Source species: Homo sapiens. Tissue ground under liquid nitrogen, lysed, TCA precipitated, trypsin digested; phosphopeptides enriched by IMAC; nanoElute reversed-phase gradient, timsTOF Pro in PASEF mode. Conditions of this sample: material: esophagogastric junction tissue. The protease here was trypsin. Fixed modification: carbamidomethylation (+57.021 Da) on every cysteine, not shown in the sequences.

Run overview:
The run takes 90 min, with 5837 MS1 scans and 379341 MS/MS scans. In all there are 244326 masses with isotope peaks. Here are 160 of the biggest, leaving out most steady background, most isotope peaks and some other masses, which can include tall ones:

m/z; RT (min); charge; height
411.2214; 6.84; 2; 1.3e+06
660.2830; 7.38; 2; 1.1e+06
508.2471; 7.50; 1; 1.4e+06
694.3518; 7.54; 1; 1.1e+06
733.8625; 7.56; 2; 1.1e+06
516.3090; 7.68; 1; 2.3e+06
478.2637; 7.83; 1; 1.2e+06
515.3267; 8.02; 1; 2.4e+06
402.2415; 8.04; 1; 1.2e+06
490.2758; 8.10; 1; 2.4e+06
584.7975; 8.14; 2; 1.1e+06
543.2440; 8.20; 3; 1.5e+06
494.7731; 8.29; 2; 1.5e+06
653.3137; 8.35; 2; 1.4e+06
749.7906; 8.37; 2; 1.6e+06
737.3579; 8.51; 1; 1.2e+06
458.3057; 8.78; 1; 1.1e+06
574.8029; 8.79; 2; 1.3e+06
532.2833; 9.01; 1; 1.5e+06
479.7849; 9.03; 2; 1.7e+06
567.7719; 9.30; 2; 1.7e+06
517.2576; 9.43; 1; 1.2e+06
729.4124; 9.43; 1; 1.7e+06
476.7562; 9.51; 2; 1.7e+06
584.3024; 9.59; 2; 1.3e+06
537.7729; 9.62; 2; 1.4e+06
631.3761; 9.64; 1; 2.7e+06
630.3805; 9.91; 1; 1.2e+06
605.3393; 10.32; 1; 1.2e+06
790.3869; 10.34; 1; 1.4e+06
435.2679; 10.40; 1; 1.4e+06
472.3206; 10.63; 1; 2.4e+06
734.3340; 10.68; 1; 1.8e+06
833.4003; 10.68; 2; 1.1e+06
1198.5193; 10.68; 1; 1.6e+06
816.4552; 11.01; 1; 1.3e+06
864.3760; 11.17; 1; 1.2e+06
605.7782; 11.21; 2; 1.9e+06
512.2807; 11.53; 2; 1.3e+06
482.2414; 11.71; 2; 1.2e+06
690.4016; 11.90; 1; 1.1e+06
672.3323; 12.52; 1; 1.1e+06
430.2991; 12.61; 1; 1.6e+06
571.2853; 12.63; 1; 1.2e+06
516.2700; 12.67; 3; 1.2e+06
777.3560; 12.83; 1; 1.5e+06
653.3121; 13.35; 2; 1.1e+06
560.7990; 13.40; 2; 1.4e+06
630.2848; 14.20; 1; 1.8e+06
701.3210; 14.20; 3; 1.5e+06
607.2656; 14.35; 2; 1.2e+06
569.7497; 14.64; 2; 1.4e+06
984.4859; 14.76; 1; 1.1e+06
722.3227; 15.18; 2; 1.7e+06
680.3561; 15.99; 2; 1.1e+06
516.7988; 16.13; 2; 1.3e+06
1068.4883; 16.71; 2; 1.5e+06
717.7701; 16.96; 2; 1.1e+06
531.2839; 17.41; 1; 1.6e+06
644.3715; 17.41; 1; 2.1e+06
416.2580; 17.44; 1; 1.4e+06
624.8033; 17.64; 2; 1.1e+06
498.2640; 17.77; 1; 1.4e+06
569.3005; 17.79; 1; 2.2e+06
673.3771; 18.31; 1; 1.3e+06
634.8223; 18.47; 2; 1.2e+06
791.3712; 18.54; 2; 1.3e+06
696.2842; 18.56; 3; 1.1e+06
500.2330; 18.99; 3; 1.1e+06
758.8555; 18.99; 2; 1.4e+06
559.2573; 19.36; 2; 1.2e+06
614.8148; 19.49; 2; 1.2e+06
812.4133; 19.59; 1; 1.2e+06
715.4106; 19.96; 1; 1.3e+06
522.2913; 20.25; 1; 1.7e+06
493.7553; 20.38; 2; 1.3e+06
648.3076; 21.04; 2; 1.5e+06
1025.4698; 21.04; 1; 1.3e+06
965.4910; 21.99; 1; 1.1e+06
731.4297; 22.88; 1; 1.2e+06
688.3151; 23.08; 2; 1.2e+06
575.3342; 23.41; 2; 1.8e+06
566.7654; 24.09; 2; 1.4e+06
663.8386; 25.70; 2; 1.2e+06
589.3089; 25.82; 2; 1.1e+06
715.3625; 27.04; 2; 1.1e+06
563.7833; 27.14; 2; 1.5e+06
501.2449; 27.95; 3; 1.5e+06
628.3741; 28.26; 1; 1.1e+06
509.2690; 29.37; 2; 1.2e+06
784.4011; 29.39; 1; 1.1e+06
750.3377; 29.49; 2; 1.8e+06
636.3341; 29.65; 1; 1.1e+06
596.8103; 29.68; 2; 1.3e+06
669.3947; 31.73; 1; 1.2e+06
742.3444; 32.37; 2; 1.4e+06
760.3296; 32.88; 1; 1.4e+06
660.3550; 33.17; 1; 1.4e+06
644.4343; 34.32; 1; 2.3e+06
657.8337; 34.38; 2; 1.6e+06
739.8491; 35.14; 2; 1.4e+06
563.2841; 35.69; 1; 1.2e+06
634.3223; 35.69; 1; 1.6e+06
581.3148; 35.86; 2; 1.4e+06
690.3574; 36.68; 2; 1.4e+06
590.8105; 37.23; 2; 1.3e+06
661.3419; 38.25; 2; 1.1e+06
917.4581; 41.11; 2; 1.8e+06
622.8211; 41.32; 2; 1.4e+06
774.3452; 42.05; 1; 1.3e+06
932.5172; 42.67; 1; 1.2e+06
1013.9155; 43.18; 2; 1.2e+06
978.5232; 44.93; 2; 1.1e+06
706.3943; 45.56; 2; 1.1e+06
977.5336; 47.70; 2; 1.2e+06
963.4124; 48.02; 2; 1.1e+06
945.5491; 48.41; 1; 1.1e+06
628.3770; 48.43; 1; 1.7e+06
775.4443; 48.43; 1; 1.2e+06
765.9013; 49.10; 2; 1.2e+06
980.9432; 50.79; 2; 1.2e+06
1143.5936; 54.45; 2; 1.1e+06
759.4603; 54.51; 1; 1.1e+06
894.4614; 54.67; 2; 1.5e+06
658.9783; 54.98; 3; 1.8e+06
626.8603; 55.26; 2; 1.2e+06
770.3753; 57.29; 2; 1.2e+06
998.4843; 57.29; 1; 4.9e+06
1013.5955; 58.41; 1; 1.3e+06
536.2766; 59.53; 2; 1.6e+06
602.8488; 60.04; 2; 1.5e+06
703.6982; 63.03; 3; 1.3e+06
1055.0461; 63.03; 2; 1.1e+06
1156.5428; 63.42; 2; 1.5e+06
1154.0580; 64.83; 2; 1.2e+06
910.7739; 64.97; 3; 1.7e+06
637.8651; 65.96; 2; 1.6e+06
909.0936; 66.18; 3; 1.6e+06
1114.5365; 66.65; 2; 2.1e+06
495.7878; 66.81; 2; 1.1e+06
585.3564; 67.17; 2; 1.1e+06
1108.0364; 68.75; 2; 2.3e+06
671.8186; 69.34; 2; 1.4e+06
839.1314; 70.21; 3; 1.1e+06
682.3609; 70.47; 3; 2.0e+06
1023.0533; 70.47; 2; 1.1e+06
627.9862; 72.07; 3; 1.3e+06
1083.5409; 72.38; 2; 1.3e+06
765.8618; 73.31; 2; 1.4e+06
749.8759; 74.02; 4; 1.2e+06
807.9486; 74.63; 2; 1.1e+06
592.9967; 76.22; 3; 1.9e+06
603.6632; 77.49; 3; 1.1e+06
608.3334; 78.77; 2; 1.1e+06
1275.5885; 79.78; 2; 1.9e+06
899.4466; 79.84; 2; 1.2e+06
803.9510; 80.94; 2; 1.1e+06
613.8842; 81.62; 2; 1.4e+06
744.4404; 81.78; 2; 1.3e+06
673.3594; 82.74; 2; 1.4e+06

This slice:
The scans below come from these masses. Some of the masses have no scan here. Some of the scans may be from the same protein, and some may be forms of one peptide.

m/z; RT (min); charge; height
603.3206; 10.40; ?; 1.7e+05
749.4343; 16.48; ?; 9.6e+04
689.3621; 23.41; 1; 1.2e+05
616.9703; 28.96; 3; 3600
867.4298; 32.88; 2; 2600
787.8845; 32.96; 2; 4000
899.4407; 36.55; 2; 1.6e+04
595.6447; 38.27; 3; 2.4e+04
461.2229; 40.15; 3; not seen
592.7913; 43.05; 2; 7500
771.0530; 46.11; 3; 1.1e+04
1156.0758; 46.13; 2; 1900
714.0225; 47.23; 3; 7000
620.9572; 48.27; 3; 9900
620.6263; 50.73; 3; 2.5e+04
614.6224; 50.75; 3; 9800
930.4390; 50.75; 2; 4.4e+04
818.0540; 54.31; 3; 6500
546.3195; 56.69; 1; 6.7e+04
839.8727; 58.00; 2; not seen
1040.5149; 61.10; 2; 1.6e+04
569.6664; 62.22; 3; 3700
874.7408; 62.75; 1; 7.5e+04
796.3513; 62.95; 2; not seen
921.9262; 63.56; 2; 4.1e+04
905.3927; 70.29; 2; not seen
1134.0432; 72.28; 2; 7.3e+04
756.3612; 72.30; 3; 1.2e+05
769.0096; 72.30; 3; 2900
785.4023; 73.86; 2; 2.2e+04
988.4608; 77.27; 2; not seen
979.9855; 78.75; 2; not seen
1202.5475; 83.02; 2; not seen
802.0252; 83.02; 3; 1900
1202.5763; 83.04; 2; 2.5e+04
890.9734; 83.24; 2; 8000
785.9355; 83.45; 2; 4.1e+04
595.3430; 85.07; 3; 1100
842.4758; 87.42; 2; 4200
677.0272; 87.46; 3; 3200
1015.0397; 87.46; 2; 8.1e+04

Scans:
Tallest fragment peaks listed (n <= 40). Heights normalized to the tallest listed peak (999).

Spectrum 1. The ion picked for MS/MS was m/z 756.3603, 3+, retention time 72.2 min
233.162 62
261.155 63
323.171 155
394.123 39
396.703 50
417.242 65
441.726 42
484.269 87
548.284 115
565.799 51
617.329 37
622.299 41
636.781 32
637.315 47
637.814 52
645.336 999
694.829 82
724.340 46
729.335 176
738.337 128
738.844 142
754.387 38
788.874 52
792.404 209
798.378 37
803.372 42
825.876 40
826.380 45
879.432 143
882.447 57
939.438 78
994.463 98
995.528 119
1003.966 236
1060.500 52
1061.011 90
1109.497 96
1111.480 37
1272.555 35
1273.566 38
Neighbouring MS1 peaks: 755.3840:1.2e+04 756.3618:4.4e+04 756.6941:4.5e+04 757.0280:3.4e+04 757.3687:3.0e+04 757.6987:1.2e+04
Ion assignments:
417.242  y(3)
548.284  y(4)
645.336  y(5)
323.171  y(5)²⁺
792.404  y(6)
396.703  y(6)²⁺
879.432  y(7)
994.463  y(8)
1109.497  y(9)
1272.555  y(10)
636.781  y(10)²⁺
825.876  y(13)²⁺
939.438  y(15)²⁺
1003.966  y(16)²⁺
1060.500  y(17)²⁺
261.155  b(2)
617.329  b(5)
754.387  b(6)
882.447  b(7)
441.726  b(7)²⁺
995.528  b(8)
637.315  b(10)²⁺
694.829  b(11)²⁺
738.337  b(12)²⁺
729.335  b(12)-H2O²⁺
803.372  b(13)-NH3²⁺
233.162  a(2)
394.123  YDD internal
637.814  b(10)²⁺ iso1
738.844  b(12)²⁺ iso1
826.380  y(13)²⁺ iso1
1273.566  y(10) iso1
First choice: FLEQVHQLYDDSFPMEIR (prob. 99%)
Protein: Signal transducer and activator of transcription 1-alpha/beta (STAT1, P42224)

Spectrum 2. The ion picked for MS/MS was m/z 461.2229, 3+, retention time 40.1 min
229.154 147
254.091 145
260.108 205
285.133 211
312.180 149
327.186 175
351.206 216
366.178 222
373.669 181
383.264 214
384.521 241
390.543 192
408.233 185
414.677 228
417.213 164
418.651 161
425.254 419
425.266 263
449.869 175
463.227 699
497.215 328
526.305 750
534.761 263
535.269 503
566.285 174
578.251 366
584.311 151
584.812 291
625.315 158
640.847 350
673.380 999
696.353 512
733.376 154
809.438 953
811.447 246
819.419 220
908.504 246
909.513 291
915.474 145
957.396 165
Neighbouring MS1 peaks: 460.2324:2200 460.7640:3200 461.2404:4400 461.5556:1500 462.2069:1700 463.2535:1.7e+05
Ion assignments:
312.180  y(2)
425.266  y(3)
526.305  y(4)
673.380  y(5)
578.251  b(5)
957.396  b(8)
408.233  y(3)-NH3
625.315  y(10)-NH3²⁺
366.178  HDL internal
463.227  PHDL internal
497.215  HDLM internal
First choice: DPHDLMFTIHR (prob. 99%)
Protein: Cadherin-3 (CDH3, P22223)

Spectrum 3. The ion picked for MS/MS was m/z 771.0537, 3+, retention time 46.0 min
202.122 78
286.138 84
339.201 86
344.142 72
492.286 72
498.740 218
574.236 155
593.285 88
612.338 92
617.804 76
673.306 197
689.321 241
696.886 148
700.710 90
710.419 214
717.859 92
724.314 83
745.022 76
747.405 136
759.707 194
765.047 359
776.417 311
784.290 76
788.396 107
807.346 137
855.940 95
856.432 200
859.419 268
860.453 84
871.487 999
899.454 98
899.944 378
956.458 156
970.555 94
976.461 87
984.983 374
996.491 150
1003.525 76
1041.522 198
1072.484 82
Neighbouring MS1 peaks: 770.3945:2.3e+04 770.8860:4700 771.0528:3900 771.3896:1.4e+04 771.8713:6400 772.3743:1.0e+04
Ion assignments:
689.321  y(6)
788.396  y(7)
859.419  y(8)
996.491  y(9)
498.740  y(9)²⁺
696.886  y(13)²⁺
747.405  y(14)²⁺
855.940  y(16)²⁺
899.454  y(17)²⁺
956.458  y(18)²⁺
984.983  y(19)²⁺
1041.522  y(20)²⁺
976.461  y(19)-NH3²⁺
1072.484  b(11)-NH3
717.859  b(14)-H2O²⁺
202.122  a(2)
765.047  precursor-H2O³⁺
First choice: QTIGNSCGTIGLIHAVANNQDK (prob. 99%)
Protein: Ubiquitin carboxyl-terminal hydrolase isozyme L1 (UCHL1, P09936)

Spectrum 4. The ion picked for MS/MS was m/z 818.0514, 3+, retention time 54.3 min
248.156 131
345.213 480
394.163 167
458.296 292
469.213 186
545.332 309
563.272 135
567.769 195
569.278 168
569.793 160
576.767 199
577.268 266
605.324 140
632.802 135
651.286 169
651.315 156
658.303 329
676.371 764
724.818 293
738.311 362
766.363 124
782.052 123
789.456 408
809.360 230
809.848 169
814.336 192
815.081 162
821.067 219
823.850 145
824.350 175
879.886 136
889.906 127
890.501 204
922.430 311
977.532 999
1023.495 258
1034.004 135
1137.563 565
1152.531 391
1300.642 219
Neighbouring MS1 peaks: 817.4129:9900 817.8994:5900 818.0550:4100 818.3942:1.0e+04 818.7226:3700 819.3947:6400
Ion assignments:
248.156  y(2)
345.213  y(3)
458.296  y(4)
545.332  y(5)
676.371  y(6)
789.456  y(7)
890.501  y(8)
977.532  y(9)
1137.563  y(10)
569.278  y(10)²⁺
1300.642  y(11)
1034.004  y(18)²⁺
651.286  b(6)
809.360  b(8)
922.430  b(9)
1023.495  b(10)
1152.531  b(11)
576.767  b(11)²⁺
658.303  b(12)²⁺
738.311  b(13)²⁺
567.769  b(11)-H2O²⁺
823.850  b(15)-NH3²⁺
879.886  b(16)-H2O²⁺
394.163  TEY internal
577.268  b(11)²⁺ iso1
824.350  b(15)-NH3²⁺ iso1
First choice: AAENHQGTLTEYCSTLMSLPTK (prob. 99%)
Protein: Putative neutrophil cytosol factor 1C (NCF1C, A8MVU1)

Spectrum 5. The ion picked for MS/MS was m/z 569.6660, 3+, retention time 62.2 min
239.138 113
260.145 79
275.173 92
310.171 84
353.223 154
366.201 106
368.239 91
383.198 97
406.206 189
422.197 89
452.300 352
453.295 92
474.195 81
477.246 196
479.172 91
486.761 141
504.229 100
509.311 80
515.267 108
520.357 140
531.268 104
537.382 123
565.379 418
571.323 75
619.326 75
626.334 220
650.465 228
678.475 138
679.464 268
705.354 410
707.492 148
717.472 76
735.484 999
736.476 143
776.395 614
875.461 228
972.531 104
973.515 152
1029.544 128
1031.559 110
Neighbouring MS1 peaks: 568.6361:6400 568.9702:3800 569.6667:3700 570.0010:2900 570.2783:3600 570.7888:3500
Ion assignments:
275.173  y(2)
406.206  y(3)
477.246  y(4)
705.354  y(6)
776.395  y(7)
875.461  y(8)
972.531  y(9)
486.761  y(9)²⁺
1029.544  y(10)
515.267  y(10)²⁺
353.223  b(3)
452.300  b(4)
565.379  b(5)
678.475  b(6)
735.484  b(7)
717.472  b(7)-H2O
537.382  a(5)
650.465  a(6)
707.492  a(7)
First choice: RPVVILGPVADIAMQK (prob. 99%)
Protein: Tight junction protein ZO-3 (TJP3, O95049)

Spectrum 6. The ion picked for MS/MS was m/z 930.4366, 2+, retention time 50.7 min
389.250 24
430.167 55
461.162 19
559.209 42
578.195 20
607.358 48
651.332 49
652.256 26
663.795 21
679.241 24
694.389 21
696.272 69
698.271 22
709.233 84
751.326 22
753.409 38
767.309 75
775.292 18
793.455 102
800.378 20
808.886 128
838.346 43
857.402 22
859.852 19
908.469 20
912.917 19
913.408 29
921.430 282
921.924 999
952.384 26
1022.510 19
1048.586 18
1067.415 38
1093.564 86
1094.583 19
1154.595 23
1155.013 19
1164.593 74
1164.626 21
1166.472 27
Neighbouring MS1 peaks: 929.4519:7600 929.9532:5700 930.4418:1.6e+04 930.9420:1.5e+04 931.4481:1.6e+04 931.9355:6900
Ion assignments:
389.250  y(3)
607.358  y(5)
694.389  y(6)
793.455  y(7)
908.469  y(8)
1022.510  y(9)
1093.564  y(10)
1164.593  y(11)
651.332  y(12)²⁺
808.886  y(14)²⁺
430.167  b(3)
559.209  b(4)
696.272  b(5)
767.309  b(6)
838.346  b(7)
952.384  b(8)
1067.415  b(9)
1166.472  b(10)
800.378  y(14)-NH3²⁺
857.402  y(15)-H2O²⁺
679.241  b(5)-NH3
921.430  precursor-H2O²⁺
921.924  precursor-NH3²⁺
First choice: QDWEHAANDVSFATIR (prob. 99%)
Protein: Signal transducer and activator of transcription 1-alpha/beta (STAT1, P42224)

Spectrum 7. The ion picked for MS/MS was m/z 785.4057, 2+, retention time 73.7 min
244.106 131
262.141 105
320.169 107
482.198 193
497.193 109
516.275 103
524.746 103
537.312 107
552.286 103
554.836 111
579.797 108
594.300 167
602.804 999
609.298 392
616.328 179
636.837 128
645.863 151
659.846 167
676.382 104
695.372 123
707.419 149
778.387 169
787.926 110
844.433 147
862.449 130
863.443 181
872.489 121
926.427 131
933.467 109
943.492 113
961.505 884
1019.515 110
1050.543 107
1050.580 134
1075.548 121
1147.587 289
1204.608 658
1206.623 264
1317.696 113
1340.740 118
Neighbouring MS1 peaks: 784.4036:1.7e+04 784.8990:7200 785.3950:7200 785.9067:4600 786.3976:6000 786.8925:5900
Ion assignments:
609.298  y(5)
676.382  b(7)
862.449  b(9)
961.505  b(10)
1147.587  b(11)
1204.608  b(12)
602.804  b(12)²⁺
1317.696  b(13)
844.433  b(9)-H2O
943.492  b(10)-H2O
244.106  WG internal
First choice: GPLLGHTDAVWGLAY (prob. 90%)
Protein: Striatin (STRN, O43815)

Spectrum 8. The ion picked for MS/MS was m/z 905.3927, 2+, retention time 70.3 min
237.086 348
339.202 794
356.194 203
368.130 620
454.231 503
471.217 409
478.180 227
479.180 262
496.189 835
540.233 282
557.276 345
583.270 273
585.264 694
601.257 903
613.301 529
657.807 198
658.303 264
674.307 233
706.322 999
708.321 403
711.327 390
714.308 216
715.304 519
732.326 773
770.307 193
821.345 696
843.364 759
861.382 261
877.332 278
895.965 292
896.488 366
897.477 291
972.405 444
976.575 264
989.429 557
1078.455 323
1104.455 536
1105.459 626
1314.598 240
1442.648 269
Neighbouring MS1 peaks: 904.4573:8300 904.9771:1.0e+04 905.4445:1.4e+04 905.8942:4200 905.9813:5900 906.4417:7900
Ion assignments:
237.086  y(2)
368.130  y(3)
496.189  y(4)
706.322  y(6)
821.345  y(7)
1078.455  y(9)
356.194  b(3)
471.217  b(4)
585.264  b(5)
732.326  b(6)
989.429  b(8)
1104.455  b(9)
1314.598  b(11)
1442.648  b(12)
478.180  y(4)-H2O
714.308  b(6)-H2O
715.304  b(6)-NH3
843.364  b(7)-NH3
972.405  b(8)-NH3
339.202  PIQ internal
454.231  DPIQ internal
557.276  PIQMS internal
1105.459  b(9) iso1
First choice: NLQDNFQEDPIQMSM (prob. 99%)
Protein: Signal transducer and activator of transcription 1-alpha/beta (STAT1, P42224)

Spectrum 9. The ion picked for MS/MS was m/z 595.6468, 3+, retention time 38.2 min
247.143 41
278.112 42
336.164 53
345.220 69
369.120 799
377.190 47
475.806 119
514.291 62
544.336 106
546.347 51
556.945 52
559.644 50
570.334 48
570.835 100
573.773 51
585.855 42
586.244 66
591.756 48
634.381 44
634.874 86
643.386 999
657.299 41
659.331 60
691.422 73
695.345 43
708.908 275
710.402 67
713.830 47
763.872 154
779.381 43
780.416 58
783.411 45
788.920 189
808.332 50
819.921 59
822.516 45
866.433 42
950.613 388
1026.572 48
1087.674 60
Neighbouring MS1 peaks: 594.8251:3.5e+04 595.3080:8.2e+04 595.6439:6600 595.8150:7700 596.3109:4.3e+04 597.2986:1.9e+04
Ion assignments:
950.613  y(8)
475.806  y(8)²⁺
1087.674  y(9)
544.336  y(9)²⁺
643.386  y(11)²⁺
708.908  y(12)²⁺
788.920  y(13)²⁺
369.120  b(3)
657.299  b(11)²⁺
713.830  b(12)²⁺
819.921  b(14)²⁺
585.855  y(10)-H2O²⁺
634.381  y(11)-H2O²⁺
634.874  y(11)-NH3²⁺
780.416  y(13)-NH3²⁺
336.164  PTH internal
691.422  PQRPLV internal
First choice: (pyro)-QPCMPTHPQRPLVLK (prob. 99%)
Protein: Signal transducer and activator of transcription 1-alpha/beta (STAT1, P42224) (or a close relative)

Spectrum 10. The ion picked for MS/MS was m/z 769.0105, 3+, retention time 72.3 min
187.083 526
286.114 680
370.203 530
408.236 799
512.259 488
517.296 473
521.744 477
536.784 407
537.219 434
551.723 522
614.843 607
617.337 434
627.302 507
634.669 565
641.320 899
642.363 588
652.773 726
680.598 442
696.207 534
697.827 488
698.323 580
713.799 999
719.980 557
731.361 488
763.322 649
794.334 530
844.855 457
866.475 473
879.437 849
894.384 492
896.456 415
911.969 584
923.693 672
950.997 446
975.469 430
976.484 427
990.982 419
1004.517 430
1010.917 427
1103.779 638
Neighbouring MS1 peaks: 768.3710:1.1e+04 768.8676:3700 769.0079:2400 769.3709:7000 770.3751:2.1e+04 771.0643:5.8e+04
Ion assignments:
879.437  y(7)
844.855  y(13)²⁺
894.384  y(14)²⁺
713.799  b(11)²⁺
First choice: FLEQVHQLYDDSFPMEIR with a calcium ion in place of two protons (+37.947 Da); the site is not settled (prob. 30%) or none of these (prob. 70%)
Protein: Signal transducer and activator of transcription 1-alpha/beta (STAT1, P42224), if the peptide is right

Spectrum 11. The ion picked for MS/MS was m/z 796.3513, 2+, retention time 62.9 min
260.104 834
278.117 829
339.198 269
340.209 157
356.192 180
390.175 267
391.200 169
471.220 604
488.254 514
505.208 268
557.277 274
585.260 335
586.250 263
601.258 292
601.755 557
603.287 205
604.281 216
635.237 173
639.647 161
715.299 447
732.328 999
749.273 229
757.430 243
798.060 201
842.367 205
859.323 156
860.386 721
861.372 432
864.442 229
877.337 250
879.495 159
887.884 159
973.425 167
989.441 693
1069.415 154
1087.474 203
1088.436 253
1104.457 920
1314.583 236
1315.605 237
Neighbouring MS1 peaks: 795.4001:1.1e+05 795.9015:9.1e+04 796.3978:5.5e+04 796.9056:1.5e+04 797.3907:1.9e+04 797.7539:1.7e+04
Compared with scan 8, the neutral mass is about 218.08 Da lighter. Shared peaks include scan 8's b(3), b(4), b(5), b(6), b(8), b(9) and b(11).
Ion assignments:
278.117  y(2)
391.200  y(3)
488.254  y(4)
603.287  y(5)
356.192  b(3)
471.220  b(4)
585.260  b(5)
732.328  b(6)
860.386  b(7)
989.441  b(8)
1104.457  b(9)
1314.583  b(11)
260.104  y(2)-H2O
586.250  y(5)-NH3
715.299  b(6)-NH3
842.367  b(7)-H2O
390.175  NFQ internal
First choice: NLQDNFQEDPIQM (prob. 99%)
Protein: Signal transducer and activator of transcription 1-alpha/beta (STAT1, P42224)

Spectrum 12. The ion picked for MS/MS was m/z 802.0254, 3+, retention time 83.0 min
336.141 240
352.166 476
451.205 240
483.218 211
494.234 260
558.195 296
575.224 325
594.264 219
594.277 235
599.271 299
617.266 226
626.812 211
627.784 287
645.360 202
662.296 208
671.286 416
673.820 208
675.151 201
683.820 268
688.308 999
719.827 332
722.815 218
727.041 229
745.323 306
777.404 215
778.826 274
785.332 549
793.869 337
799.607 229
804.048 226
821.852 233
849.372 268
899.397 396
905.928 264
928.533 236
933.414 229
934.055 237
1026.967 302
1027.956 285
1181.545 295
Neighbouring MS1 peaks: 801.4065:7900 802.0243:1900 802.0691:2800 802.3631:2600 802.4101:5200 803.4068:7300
Ion assignments:
352.166  y(2)
594.264  y(4)
575.224  b(5)
688.308  b(6)
745.323  b(7)
899.397  b(9)
1181.545  b(12)
933.414  y(7)-NH3
558.195  b(5)-NH3
671.286  b(6)-NH3
785.332  b(8)-NH3
First choice: QQSACIGGPPNACLDQLQNWF (prob. 90%)
Protein: Signal transducer and activator of transcription 1-alpha/beta (STAT1, P42224)

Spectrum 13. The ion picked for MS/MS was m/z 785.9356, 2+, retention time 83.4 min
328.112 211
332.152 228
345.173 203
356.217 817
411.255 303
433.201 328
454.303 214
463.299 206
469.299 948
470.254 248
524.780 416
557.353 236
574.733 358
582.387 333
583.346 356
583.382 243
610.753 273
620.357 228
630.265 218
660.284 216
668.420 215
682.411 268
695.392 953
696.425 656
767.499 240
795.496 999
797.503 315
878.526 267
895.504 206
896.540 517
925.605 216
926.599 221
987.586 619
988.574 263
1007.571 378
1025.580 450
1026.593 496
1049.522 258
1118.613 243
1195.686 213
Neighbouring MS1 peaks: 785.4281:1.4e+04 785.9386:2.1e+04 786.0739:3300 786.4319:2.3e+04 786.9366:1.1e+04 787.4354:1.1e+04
Ion assignments:
332.152  y(3)
433.201  y(4)
356.217  b(3)
469.299  b(4)
582.387  b(5)
696.425  b(6)
795.496  b(7)
896.540  b(8)
1025.580  b(9)
878.526  b(8)-H2O
1007.571  b(9)-H2O
767.499  a(7)
First choice: IIELLNVTELTQNA (prob. 99%)
Protein: Signal transducer and activator of transcription 1-alpha/beta (STAT1, P42224)

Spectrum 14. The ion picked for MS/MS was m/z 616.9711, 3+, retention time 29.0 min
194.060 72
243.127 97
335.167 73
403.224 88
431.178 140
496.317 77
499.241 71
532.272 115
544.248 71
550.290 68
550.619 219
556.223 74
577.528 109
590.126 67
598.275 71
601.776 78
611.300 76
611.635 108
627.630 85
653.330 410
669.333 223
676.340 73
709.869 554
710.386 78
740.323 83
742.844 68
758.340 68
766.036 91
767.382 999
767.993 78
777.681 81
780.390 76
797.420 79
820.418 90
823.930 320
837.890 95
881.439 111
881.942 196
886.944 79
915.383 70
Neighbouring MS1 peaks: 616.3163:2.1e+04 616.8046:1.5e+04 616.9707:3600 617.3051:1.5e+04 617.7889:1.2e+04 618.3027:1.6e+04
Ion assignments:
403.224  y(3)
532.272  y(4)
669.333  y(5)
335.167  y(5)²⁺
797.420  y(6)
653.330  y(10)²⁺
709.869  y(11)²⁺
767.382  y(12)²⁺
823.930  y(13)²⁺
881.439  y(14)²⁺
431.178  b(4)
780.390  b(13)²⁺
837.890  b(14)²⁺
611.300  precursor-NH3³⁺
611.635  precursor-NH3³⁺ iso1
881.942  y(14)²⁺ iso1
First choice: SDIDLLEEHKHELDR (prob. 99%)
Protein: Disheveled-associated activator of morphogenesis 1 (DAAM1, Q9Y4D1)

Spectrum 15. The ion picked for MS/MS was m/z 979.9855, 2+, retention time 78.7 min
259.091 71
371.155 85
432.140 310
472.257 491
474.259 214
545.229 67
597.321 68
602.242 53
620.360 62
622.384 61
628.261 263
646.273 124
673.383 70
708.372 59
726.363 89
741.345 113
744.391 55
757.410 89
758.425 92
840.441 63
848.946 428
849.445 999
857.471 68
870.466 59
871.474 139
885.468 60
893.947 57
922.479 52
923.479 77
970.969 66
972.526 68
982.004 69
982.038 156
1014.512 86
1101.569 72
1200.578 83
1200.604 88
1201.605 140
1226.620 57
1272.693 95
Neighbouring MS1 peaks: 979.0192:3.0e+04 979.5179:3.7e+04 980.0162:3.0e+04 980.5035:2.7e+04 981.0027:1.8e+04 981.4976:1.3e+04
Ion assignments:
620.360  y(6)
757.410  y(7)
885.468  y(8)
1014.512  y(9)
1200.604  y(10)
432.140  b(3)
545.229  b(4)
646.273  b(5)
628.261  b(5)-H2O
741.345  b(6)-H2O
970.969  precursor-H2O²⁺
First choice: (ac)-MEELTIWEQHTATLSK (prob. 99%)
Protein: Tight junction protein ZO-3 (TJP3, O95049)
Further peaks fit a co-eluting peptide: IFPGDTILETGEVIPPMK (2+), giving y(4) 472.257, b(7) 744.391, b(8) 857.471, y(8) 870.466

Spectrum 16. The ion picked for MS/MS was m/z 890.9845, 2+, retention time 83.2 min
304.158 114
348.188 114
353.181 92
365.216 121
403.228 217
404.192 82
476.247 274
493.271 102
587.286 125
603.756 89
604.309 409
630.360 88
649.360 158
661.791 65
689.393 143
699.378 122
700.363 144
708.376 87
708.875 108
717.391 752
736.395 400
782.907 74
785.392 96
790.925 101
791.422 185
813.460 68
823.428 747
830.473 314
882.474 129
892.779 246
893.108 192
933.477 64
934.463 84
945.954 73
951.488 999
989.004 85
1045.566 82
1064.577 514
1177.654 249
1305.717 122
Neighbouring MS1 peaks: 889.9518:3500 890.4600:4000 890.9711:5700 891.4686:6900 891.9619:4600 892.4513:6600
Ion assignments:
304.158  y(2)
403.228  y(3)
649.360  y(5)
736.395  y(6)
823.428  y(7)
951.488  y(8)
1064.577  y(9)
1177.654  y(10)
1305.717  y(11)
790.925  y(13)²⁺
348.188  b(3)
476.247  b(4)
604.309  b(5)
717.391  b(6)
830.473  b(7)
1045.566  b(9)
933.477  y(8)-H2O
934.463  y(8)-NH3
708.376  y(12)-H2O²⁺
708.875  y(12)-NH3²⁺
587.286  b(5)-NH3
699.378  b(6)-H2O
700.363  b(6)-NH3
813.460  b(7)-NH3
689.393  a(6)
882.474  precursor-NH3²⁺
404.192  FQQ internal
791.422  y(13)²⁺ iso1
First choice: SLFQQLIQSSFVVER (prob. 99%)
Protein: Signal transducer and activator of transcription 1-alpha/beta (STAT1, P42224)

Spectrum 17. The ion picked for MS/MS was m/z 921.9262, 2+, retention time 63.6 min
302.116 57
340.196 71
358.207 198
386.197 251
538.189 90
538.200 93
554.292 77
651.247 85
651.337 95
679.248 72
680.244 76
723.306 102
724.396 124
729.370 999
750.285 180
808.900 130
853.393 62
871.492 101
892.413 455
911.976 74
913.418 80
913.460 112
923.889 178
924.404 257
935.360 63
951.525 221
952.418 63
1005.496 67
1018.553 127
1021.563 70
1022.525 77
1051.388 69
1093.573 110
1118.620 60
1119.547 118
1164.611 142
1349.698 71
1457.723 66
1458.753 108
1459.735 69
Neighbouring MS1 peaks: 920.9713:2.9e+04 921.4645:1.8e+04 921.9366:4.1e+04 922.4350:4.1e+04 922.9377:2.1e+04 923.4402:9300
Relative to scan 6, this peptide measures about 17.02 Da lighter. Shared peaks include scan 6's y(9), y(10), y(11), y(12)²⁺ and y(14)²⁺. Shifted by that mass: scan 6's b(5) to 679.248, b(6) to 750.285, b(8) to 935.360.
Ion assignments:
1022.525  y(9)
1093.573  y(10)
1164.611  y(11)
651.337  y(12)²⁺
808.900  y(14)²⁺
679.248  b(5)
750.285  b(6)
935.360  b(8)
1005.496  y(9)-NH3
913.418  precursor-NH3²⁺
First choice: (pyro)-QDWEHAANDVSFATIR (prob. 90%)
Protein: Signal transducer and activator of transcription 1-alpha/beta (STAT1, P42224)

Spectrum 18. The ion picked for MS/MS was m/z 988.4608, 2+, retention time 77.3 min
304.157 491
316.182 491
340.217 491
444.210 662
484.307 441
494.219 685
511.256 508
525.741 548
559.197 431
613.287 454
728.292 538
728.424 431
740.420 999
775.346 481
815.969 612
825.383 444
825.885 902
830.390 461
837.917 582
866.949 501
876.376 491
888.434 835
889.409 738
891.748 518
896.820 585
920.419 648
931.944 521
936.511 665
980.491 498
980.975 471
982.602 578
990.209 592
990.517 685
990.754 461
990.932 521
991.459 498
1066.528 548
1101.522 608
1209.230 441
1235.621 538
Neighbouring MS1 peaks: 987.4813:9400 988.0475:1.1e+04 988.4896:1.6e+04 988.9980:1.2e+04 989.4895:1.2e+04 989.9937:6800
Ion assignments:
889.409  b(9)
First choice: STNATNSNVKDVGAEEPSR (prob. 60%) or EPSSGDVVSM(ox)HRSSKGSGR (prob. 10%) or none of these (prob. 30%)
More than one peptide fits the precursor and some of the fragments.
Protein: ATPase family AAA domain-containing protein 5 (ATAD5, Q96QE3), if the peptide is right

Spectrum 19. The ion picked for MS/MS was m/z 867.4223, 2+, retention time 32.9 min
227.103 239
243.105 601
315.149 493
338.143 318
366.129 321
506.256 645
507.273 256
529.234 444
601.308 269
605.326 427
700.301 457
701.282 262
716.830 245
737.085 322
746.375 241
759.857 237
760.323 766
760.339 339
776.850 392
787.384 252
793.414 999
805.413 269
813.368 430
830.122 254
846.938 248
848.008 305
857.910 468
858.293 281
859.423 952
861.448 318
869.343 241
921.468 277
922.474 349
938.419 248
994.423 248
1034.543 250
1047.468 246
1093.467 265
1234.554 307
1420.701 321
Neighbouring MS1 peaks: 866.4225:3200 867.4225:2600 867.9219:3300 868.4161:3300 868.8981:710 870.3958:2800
Ion assignments:
506.256  y(4)
605.326  y(5)
793.414  y(7)
921.468  y(8)
1034.543  y(9)
1420.701  y(13)
746.375  y(14)²⁺
243.105  b(2)
529.234  b(5)
700.301  b(7)
813.368  b(8)
First choice: NQAQSGNIQSTVMLDK (prob. 99%)
Protein: Signal transducer and activator of transcription 1-alpha/beta (STAT1, P42224)

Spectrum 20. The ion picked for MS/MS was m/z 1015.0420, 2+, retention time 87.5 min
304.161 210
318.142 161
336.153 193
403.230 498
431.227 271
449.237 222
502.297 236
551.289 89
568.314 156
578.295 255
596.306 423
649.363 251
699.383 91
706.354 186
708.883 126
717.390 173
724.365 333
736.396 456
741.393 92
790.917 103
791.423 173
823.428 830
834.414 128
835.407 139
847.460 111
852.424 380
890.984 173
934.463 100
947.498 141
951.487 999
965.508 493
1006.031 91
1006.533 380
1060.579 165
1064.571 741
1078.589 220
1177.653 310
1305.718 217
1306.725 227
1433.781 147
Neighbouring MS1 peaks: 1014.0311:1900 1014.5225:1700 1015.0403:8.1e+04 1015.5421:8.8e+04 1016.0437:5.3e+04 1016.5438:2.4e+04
Against scan 16, this peptide measures about 248.12 Da heavier. Recurring here: that scan's y(5), y(6), y(7), y(8), y(9), y(10), y(11) and y(13)²⁺. Moved by the same mass: that scan's b(3) to 596.306 (b(5) here), b(4) to 724.365 (b(6) here), b(5) to 852.424 (b(7) here), b(6) to 965.508 (b(8) here), b(7) to 1078.589 (b(9) here).
Ion assignments:
304.161  y(2)
403.230  y(3)
502.297  y(4)
649.363  y(5)
736.396  y(6)
823.428  y(7)
951.487  y(8)
1064.571  y(9)
1177.653  y(10)
1305.718  y(11)
1433.781  y(12)
717.390  y(12)²⁺
790.917  y(13)²⁺
847.460  y(14)²⁺
890.984  y(15)²⁺
336.153  b(3)
449.237  b(4)
596.306  b(5)
724.365  b(6)
852.424  b(7)
965.508  b(8)
1078.589  b(9)
934.463  y(8)-NH3
708.883  y(12)-NH3²⁺
318.142  b(3)-H2O
431.227  b(4)-H2O
578.295  b(5)-H2O
706.354  b(6)-H2O
834.414  b(7)-H2O
947.498  b(8)-H2O
1060.579  b(9)-H2O
568.314  a(5)
1006.031  precursor-H2O²⁺
1006.533  precursor-NH3²⁺
791.423  y(13)²⁺ iso1
1306.725  y(11) iso1
First choice: TFSLFQQLIQSSFVVER (prob. 99%)
Protein: Signal transducer and activator of transcription 1-alpha/beta (STAT1, P42224)

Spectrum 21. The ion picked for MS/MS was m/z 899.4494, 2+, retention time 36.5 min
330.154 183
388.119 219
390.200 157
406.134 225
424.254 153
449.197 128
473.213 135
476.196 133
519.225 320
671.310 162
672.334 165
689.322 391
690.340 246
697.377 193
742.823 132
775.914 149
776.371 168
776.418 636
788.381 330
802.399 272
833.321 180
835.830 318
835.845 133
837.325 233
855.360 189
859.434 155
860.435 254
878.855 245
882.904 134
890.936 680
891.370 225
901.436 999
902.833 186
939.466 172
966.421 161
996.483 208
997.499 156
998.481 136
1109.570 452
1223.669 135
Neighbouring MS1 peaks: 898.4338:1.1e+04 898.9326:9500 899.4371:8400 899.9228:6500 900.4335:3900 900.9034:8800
Against scan 3, the neutral mass is about 513.26 Da lighter. The peaks in common include scan 3's y(7), y(8) and y(9).
Ion assignments:
390.200  y(3)
788.381  y(7)
859.434  y(8)
996.483  y(9)
775.914  y(15)²⁺
406.134  b(4)
519.225  b(5)
689.322  b(7)
802.399  b(8)
939.466  b(9)
1109.570  b(11)
388.119  b(4)-H2O
671.310  b(7)-H2O
890.936  precursor-NH3²⁺
First choice: SCGTIGLIHAVANNQDK (prob. 99%)
Protein: Ubiquitin carboxyl-terminal hydrolase isozyme L1 (UCHL1, P09936)

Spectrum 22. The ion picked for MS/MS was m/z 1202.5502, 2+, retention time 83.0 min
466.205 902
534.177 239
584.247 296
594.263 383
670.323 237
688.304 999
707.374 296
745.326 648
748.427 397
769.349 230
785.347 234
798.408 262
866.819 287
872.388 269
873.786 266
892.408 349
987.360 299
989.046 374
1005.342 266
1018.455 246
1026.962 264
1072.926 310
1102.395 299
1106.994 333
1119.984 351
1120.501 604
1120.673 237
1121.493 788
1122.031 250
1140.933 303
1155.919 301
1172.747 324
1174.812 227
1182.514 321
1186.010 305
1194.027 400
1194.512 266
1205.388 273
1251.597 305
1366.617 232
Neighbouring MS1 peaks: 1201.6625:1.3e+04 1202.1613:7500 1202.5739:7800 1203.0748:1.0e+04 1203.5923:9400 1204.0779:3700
The same neutral mass as scan 12, in a different charge state and at about the same time. Shared peaks include scan 12's b(6), b(7) and y(4).
Ion assignments:
466.205  y(3)
594.263  y(4)
688.304  b(6)
745.326  b(7)
1194.027  precursor-NH3²⁺
First choice: QQSACIGGPPNACLDQLQNWF (prob. 60%) or none of these (prob. 40%)
Protein: Signal transducer and activator of transcription 1-alpha/beta (STAT1, P42224), if the peptide is right

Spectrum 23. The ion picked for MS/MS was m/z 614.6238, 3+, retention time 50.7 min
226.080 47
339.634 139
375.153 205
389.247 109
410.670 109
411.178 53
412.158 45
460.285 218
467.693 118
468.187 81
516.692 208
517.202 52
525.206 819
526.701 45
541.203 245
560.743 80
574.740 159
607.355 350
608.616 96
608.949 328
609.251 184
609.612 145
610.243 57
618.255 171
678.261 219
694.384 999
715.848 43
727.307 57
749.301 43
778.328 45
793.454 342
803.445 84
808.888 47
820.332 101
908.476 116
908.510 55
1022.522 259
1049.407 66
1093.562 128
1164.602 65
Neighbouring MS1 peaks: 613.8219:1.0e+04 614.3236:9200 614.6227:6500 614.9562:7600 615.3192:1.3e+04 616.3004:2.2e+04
Compared with scan 6, the neutral mass is about 18.01 Da lighter. Shared peaks include that scan's y(5), y(6), y(7), y(8), y(9), y(10), y(11) and y(14)²⁺. Moved by the same mass: that scan's b(3) to 412.158, b(4) to 541.203, b(5) to 678.261, b(6) to 749.301, b(7) to 820.332.
Ion assignments:
389.247  y(3)
460.285  y(4)
607.355  y(5)
694.384  y(6)
793.454  y(7)
908.476  y(8)
1022.522  y(9)
1093.562  y(10)
1164.602  y(11)
715.848  y(13)²⁺
808.888  y(14)²⁺
226.080  b(2)
412.158  b(3)
541.203  b(4)
678.261  b(5)
339.634  b(5)²⁺
749.301  b(6)
375.153  b(6)²⁺
820.332  b(7)
410.670  b(7)²⁺
467.693  b(8)²⁺
1049.407  b(9)
525.206  b(9)²⁺
574.740  b(10)²⁺
618.255  b(11)²⁺
727.307  b(13)²⁺
516.692  b(9)-NH3²⁺
609.251  b(11)-H2O²⁺
608.616  precursor-H2O³⁺
608.949  precursor-NH3³⁺
First choice: QD(-h2o)WEHAANDVSFATIR (prob. 85%) or none of these (prob. 15%)
Protein: Signal transducer and activator of transcription 1-alpha/beta (STAT1, P42224)

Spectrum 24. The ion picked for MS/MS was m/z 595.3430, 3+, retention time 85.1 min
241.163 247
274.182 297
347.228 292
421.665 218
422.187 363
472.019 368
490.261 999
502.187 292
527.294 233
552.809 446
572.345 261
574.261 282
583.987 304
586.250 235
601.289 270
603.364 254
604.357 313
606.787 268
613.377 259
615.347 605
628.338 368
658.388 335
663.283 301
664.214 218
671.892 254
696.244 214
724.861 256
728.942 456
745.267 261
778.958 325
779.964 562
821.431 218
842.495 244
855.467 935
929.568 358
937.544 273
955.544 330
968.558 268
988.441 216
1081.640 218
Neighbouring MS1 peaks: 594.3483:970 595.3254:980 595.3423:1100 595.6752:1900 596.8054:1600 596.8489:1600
Ion assignments:
929.568  y(8)
615.347  y(10)²⁺
671.892  y(11)²⁺
778.958  y(13)²⁺
855.467  b(7)
968.558  b(8)
1081.640  b(9)
First choice: NITLLHYLITIVENK (prob. 90%)
Protein: Disheveled-associated activator of morphogenesis 1 (DAAM1, Q9Y4D1)

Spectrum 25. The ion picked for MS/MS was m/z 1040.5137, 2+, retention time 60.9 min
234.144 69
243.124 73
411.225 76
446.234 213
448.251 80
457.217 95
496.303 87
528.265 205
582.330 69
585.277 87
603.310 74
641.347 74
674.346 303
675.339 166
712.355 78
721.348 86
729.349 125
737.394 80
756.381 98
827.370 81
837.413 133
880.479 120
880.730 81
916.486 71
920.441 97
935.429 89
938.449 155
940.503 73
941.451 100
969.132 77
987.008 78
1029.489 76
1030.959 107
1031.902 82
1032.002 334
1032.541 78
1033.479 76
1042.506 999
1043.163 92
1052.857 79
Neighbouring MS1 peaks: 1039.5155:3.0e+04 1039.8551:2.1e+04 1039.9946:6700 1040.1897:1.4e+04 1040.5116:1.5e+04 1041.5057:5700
Ion assignments:
446.234  y(4)
674.346  y(6)
837.413  y(7)
938.449  y(8)
756.381  b(8)
1029.489  b(11)
920.441  y(8)-H2O
1032.002  precursor-NH3²⁺
First choice: AGLTVANEADSLTYDIANNK (prob. 85%) or none of these (prob. 15%)
Protein: Striatin (STRN, O43815)

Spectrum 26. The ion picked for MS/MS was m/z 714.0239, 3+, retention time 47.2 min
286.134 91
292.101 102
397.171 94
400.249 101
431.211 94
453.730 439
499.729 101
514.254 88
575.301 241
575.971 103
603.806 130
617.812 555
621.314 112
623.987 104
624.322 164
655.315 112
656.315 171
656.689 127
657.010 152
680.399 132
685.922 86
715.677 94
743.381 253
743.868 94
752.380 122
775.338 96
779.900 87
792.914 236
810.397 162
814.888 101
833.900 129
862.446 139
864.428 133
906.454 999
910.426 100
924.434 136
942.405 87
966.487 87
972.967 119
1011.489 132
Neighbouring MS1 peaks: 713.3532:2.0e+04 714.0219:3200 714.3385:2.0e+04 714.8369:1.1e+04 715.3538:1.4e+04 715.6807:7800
Ion assignments:
752.380  y(7)
906.454  y(9)
453.730  y(9)²⁺
792.914  y(15)²⁺
655.315  b(6)
617.812  b(11)²⁺
743.381  b(14)²⁺
First choice: GDVFHVLDTLHPGPGQSHAR (prob. 90%)
Protein: Tight junction protein ZO-3 (TJP3, O95049)

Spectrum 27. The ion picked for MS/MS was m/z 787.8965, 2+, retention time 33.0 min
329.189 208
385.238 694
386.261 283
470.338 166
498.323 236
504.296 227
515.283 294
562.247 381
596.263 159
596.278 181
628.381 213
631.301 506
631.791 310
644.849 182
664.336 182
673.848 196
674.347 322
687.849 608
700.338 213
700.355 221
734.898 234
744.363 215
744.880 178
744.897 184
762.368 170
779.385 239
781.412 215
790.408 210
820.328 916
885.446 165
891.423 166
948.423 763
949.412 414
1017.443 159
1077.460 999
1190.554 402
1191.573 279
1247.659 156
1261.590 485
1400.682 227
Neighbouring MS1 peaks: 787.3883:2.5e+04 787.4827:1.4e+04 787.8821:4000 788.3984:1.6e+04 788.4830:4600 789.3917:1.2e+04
Ion assignments:
562.247  y(4)
820.328  y(6)
948.423  y(7)
1077.460  y(8)
1190.554  y(9)
1261.590  y(10)
631.301  y(10)²⁺
687.849  y(11)²⁺
385.238  b(4)
498.323  b(5)
1400.682  b(12)
779.385  precursor-NH3²⁺
First choice: SLLALEKEEEEER (prob. 99%)
Protein: Disheveled-associated activator of morphogenesis 1 (DAAM1, Q9Y4D1)

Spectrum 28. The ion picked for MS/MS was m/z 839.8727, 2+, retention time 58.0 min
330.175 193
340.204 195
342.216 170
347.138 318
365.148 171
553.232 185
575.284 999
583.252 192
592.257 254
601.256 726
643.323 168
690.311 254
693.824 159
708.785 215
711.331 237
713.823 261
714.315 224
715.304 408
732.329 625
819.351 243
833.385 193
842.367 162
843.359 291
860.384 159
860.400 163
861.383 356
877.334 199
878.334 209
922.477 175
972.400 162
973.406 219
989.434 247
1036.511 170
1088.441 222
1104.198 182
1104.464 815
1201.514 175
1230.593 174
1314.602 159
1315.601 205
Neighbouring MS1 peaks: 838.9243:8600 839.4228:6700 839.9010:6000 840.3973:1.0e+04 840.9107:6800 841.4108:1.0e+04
Against scan 11, this peptide measures about 87.04 Da heavier. Recurring here: that scan's b(6), b(7), b(8), b(9) and b(11). Shifted by that mass: that scan's y(4) to 575.284 (y(5) here).
Ion assignments:
365.148  y(3)
575.284  y(5)
690.311  y(6)
819.351  y(7)
732.329  b(6)
860.384  b(7)
989.434  b(8)
1104.464  b(9)
1201.514  b(10)
1314.602  b(11)
347.138  y(3)-H2O
714.315  b(6)-H2O
715.304  b(6)-NH3
842.367  b(7)-H2O
843.359  b(7)-NH3
972.400  b(8)-NH3
1315.601  b(11) iso1
First choice: NLQDNFQEDPIQMS (prob. 90%)
Protein: Signal transducer and activator of transcription 1-alpha/beta (STAT1, P42224)

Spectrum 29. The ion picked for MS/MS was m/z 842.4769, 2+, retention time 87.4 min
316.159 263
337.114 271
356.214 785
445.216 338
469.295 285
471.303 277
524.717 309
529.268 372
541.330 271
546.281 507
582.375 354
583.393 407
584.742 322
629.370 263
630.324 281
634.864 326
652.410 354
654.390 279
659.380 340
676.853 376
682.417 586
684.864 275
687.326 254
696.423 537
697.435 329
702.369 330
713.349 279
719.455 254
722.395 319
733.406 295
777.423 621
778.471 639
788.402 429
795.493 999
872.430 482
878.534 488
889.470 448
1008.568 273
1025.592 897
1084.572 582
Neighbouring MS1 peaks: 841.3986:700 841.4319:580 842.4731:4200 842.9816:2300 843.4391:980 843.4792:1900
Against scan 13, the neutral mass is about 113.08 Da heavier. Recurring here: that scan's b(3), b(4), b(5), b(6), b(7) and b(9). Moved by the same mass: that scan's y(4) to 546.281 (y(5) here).
Ion assignments:
546.281  y(5)
659.380  y(6)
788.402  y(7)
889.470  y(8)
356.214  b(3)
469.295  b(4)
582.375  b(5)
696.423  b(6)
795.493  b(7)
1025.592  b(9)
529.268  y(5)-NH3
872.430  y(8)-NH3
1084.572  y(10)-H2O
778.471  b(7)-NH3
878.534  b(8)-H2O
1008.568  b(9)-NH3
First choice: IIELLNVTELTQNAL (prob. 99%)
Protein: Signal transducer and activator of transcription 1-alpha/beta (STAT1, P42224)

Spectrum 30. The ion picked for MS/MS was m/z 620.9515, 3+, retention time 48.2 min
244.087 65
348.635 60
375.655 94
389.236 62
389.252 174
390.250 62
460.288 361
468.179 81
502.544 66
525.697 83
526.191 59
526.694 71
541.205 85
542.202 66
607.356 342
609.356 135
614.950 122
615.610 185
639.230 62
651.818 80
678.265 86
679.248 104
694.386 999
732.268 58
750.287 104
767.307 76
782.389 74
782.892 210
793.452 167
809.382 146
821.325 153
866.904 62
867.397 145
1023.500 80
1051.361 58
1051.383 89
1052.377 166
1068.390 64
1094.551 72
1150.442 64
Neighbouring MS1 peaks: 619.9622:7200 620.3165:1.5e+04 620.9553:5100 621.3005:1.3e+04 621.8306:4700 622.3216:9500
Compared with scan 6, this peptide measures about 0.97 Da heavier. Shared peaks include scan 6's b(6), y(3), y(5), y(6) and y(7). Shifted by that mass, divided by the ion's charge: scan 6's b(9) to 1068.390, y(9) to 1023.500, y(10) to 1094.551, y(12)²⁺ to 651.818, y(14)²⁺ to 809.382.
Ion assignments:
389.252  y(3)
460.288  y(4)
607.356  y(5)
694.386  y(6)
793.452  y(7)
1023.500  y(9)
1094.551  y(10)
651.818  y(12)²⁺
809.382  y(14)²⁺
866.904  y(15)²⁺
348.635  b(5)²⁺
767.307  b(6)
1068.390  b(9)
541.205  b(4)-H2O
678.265  b(5)-H2O
679.248  b(5)-NH3
750.287  b(6)-NH3
821.325  b(7)-NH3
468.179  b(8)-H2O²⁺
1051.383  b(9)-NH3
525.697  b(9)-H2O²⁺
526.191  b(9)-NH3²⁺
1150.442  b(10)-NH3
614.950  precursor-H2O³⁺
526.694  b(9)-NH3²⁺ iso1
First choice: QDWEHAAN(deam)DVSFATIR (prob. 95%)
Protein: Signal transducer and activator of transcription 1-alpha/beta (STAT1, P42224)

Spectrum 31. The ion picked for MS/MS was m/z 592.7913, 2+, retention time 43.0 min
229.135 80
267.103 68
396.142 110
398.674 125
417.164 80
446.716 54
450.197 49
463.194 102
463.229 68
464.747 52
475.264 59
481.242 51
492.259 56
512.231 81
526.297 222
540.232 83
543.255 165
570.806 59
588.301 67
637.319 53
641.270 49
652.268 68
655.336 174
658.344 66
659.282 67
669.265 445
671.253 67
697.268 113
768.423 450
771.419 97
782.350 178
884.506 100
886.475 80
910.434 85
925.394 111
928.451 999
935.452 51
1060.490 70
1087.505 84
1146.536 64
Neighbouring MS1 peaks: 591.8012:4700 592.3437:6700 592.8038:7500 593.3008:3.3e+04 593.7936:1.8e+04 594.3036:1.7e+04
Ion assignments:
526.297  y(4)
655.336  y(5)
768.423  y(6)
928.451  y(7)
417.164  b(3)
659.282  b(5)
398.674  b(6)²⁺
925.394  b(7)
463.194  b(7)²⁺
637.319  y(5)-H2O
910.434  y(7)-H2O
512.231  b(4)-H2O
641.270  b(5)-H2O
229.135  a(2)
First choice: (+26)-VMCIEHEIK (prob. 30%) or none of these (prob. 70%)
Protein: Signal transducer and activator of transcription 1-alpha/beta (STAT1, P42224), if the peptide is right

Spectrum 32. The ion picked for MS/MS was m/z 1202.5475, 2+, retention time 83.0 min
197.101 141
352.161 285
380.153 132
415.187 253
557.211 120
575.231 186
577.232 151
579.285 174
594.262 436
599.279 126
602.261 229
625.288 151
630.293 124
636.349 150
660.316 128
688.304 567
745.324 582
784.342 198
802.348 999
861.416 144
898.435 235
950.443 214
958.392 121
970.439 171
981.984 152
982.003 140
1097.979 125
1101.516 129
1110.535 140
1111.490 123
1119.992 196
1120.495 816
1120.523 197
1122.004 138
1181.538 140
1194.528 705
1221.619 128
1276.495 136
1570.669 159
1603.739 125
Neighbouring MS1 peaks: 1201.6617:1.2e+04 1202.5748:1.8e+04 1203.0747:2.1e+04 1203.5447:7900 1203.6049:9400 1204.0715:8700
Same neutral mass as scan 12, in a different charge state and at about the same time. Recurring here: scan 12's b(5), b(6), b(7), b(12), y(2) and y(4).
Ion assignments:
352.161  y(2)
594.262  y(4)
950.443  y(7)
415.187  b(4)
575.231  b(5)
688.304  b(6)
745.324  b(7)
802.348  b(8)
1181.538  b(12)
577.232  y(4)-NH3
557.211  b(5)-H2O
784.342  b(8)-H2O
First choice: QQSACIGGPPNACLDQLQNWF (prob. 90%)
Protein: Signal transducer and activator of transcription 1-alpha/beta (STAT1, P42224)

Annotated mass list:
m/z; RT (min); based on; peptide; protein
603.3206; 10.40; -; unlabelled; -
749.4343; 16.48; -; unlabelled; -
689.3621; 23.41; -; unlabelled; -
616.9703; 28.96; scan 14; SDIDLLEEHKHELDR; DAAM1
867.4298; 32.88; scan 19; NQAQSGNIQSTVMLDK; STAT1
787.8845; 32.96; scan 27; SLLALEKEEEEER; DAAM1
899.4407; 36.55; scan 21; SCGTIGLIHAVANNQDK; UCHL1
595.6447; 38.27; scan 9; (pyro)-QPCMPTHPQRPLVLK; STAT1 (or a close relative)
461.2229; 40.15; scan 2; DPHDLMFTIHR; CDH3
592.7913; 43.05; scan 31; (+26)-VMCIEHEIK (only a guess); STAT1, if the peptide is right
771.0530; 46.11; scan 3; QTIGNSCGTIGLIHAVANNQDK; UCHL1
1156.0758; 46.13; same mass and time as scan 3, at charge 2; QTIGNSCGTIGLIHAVANNQDK; UCHL1
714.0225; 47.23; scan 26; GDVFHVLDTLHPGPGQSHAR; TJP3
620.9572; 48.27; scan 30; QDWEHAAN(deam)DVSFATIR; STAT1
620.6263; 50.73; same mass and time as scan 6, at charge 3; QDWEHAANDVSFATIR; STAT1
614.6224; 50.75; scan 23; QD(-h2o)WEHAANDVSFATIR; STAT1
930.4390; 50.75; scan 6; QDWEHAANDVSFATIR; STAT1
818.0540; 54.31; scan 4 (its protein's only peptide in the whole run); AAENHQGTLTEYCSTLMSLPTK; NCF1C (rests on one peptide)
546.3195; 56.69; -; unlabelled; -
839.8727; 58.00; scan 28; NLQDNFQEDPIQMS; STAT1
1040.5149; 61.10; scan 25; AGLTVANEADSLTYDIANNK; STRN
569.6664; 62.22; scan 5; RPVVILGPVADIAMQK; TJP3
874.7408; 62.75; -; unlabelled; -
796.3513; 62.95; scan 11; NLQDNFQEDPIQM; STAT1
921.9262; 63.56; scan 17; (pyro)-QDWEHAANDVSFATIR; STAT1
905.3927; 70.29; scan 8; NLQDNFQEDPIQMSM; STAT1
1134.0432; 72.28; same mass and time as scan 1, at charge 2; FLEQVHQLYDDSFPMEIR; STAT1
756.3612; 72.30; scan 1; FLEQVHQLYDDSFPMEIR; STAT1
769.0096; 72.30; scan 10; FLEQVHQLYDDSFPMEIR + a calcium ion in place of two protons (+37.947 Da) (site open) (only a guess); STAT1, if the peptide is right
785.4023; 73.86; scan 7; GPLLGHTDAVWGLAY; STRN
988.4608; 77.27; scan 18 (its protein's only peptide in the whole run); STNATNSNVKDVGAEEPSR (uncertain); ATAD5, if the peptide is right (rests on one peptide)
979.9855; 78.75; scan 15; (ac)-MEELTIWEQHTATLSK; TJP3
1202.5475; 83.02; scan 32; QQSACIGGPPNACLDQLQNWF; STAT1
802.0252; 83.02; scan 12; QQSACIGGPPNACLDQLQNWF; STAT1
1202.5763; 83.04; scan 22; QQSACIGGPPNACLDQLQNWF (uncertain); STAT1, if the peptide is right
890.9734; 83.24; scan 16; SLFQQLIQSSFVVER; STAT1
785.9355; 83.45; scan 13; IIELLNVTELTQNA; STAT1
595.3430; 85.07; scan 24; NITLLHYLITIVENK; DAAM1
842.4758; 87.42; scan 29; IIELLNVTELTQNAL; STAT1
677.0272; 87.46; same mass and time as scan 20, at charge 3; TFSLFQQLIQSSFVVER; STAT1
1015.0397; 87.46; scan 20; TFSLFQQLIQSSFVVER; STAT1

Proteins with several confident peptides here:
- Scans 1, 6, 8, 9, 11, 12, 13, 16, 17, 19, 20, 23, 28, 29, 30 and 32: 12 peptides of Signal transducer and activator of transcription 1-alpha/beta (STAT1, P42224). These scans cover residues 14-31, 41-56, 89-103, 123-138, 217-231, 243-263 and 305-336 of its 750 residues. 1 of the peptides could also come from a close relative. Scans 10, 22 and 31 may belong here too.
- Scans 3 and 21: 2 peptides of Ubiquitin carboxyl-terminal hydrolase isozyme L1 (UCHL1, P09936). These scans cover residues 84-105 of its 223 residues.
- Scans 5, 15 and 26: 3 peptides of Tight junction protein ZO-3 (TJP3, O95049). These scans cover residues 1-16, 499-518 and 619-634 of its 919 residues.
- Scans 7 and 25: 2 peptides of Striatin (STRN, O43815). These scans cover residues 427-446 and 563-577 of its 780 residues.
- Scans 14, 24 and 27: 3 peptides of Disheveled-associated activator of morphogenesis 1 (DAAM1, Q9Y4D1). These scans cover residues 118-130, 739-753 and 853-867 of its 1078 residues.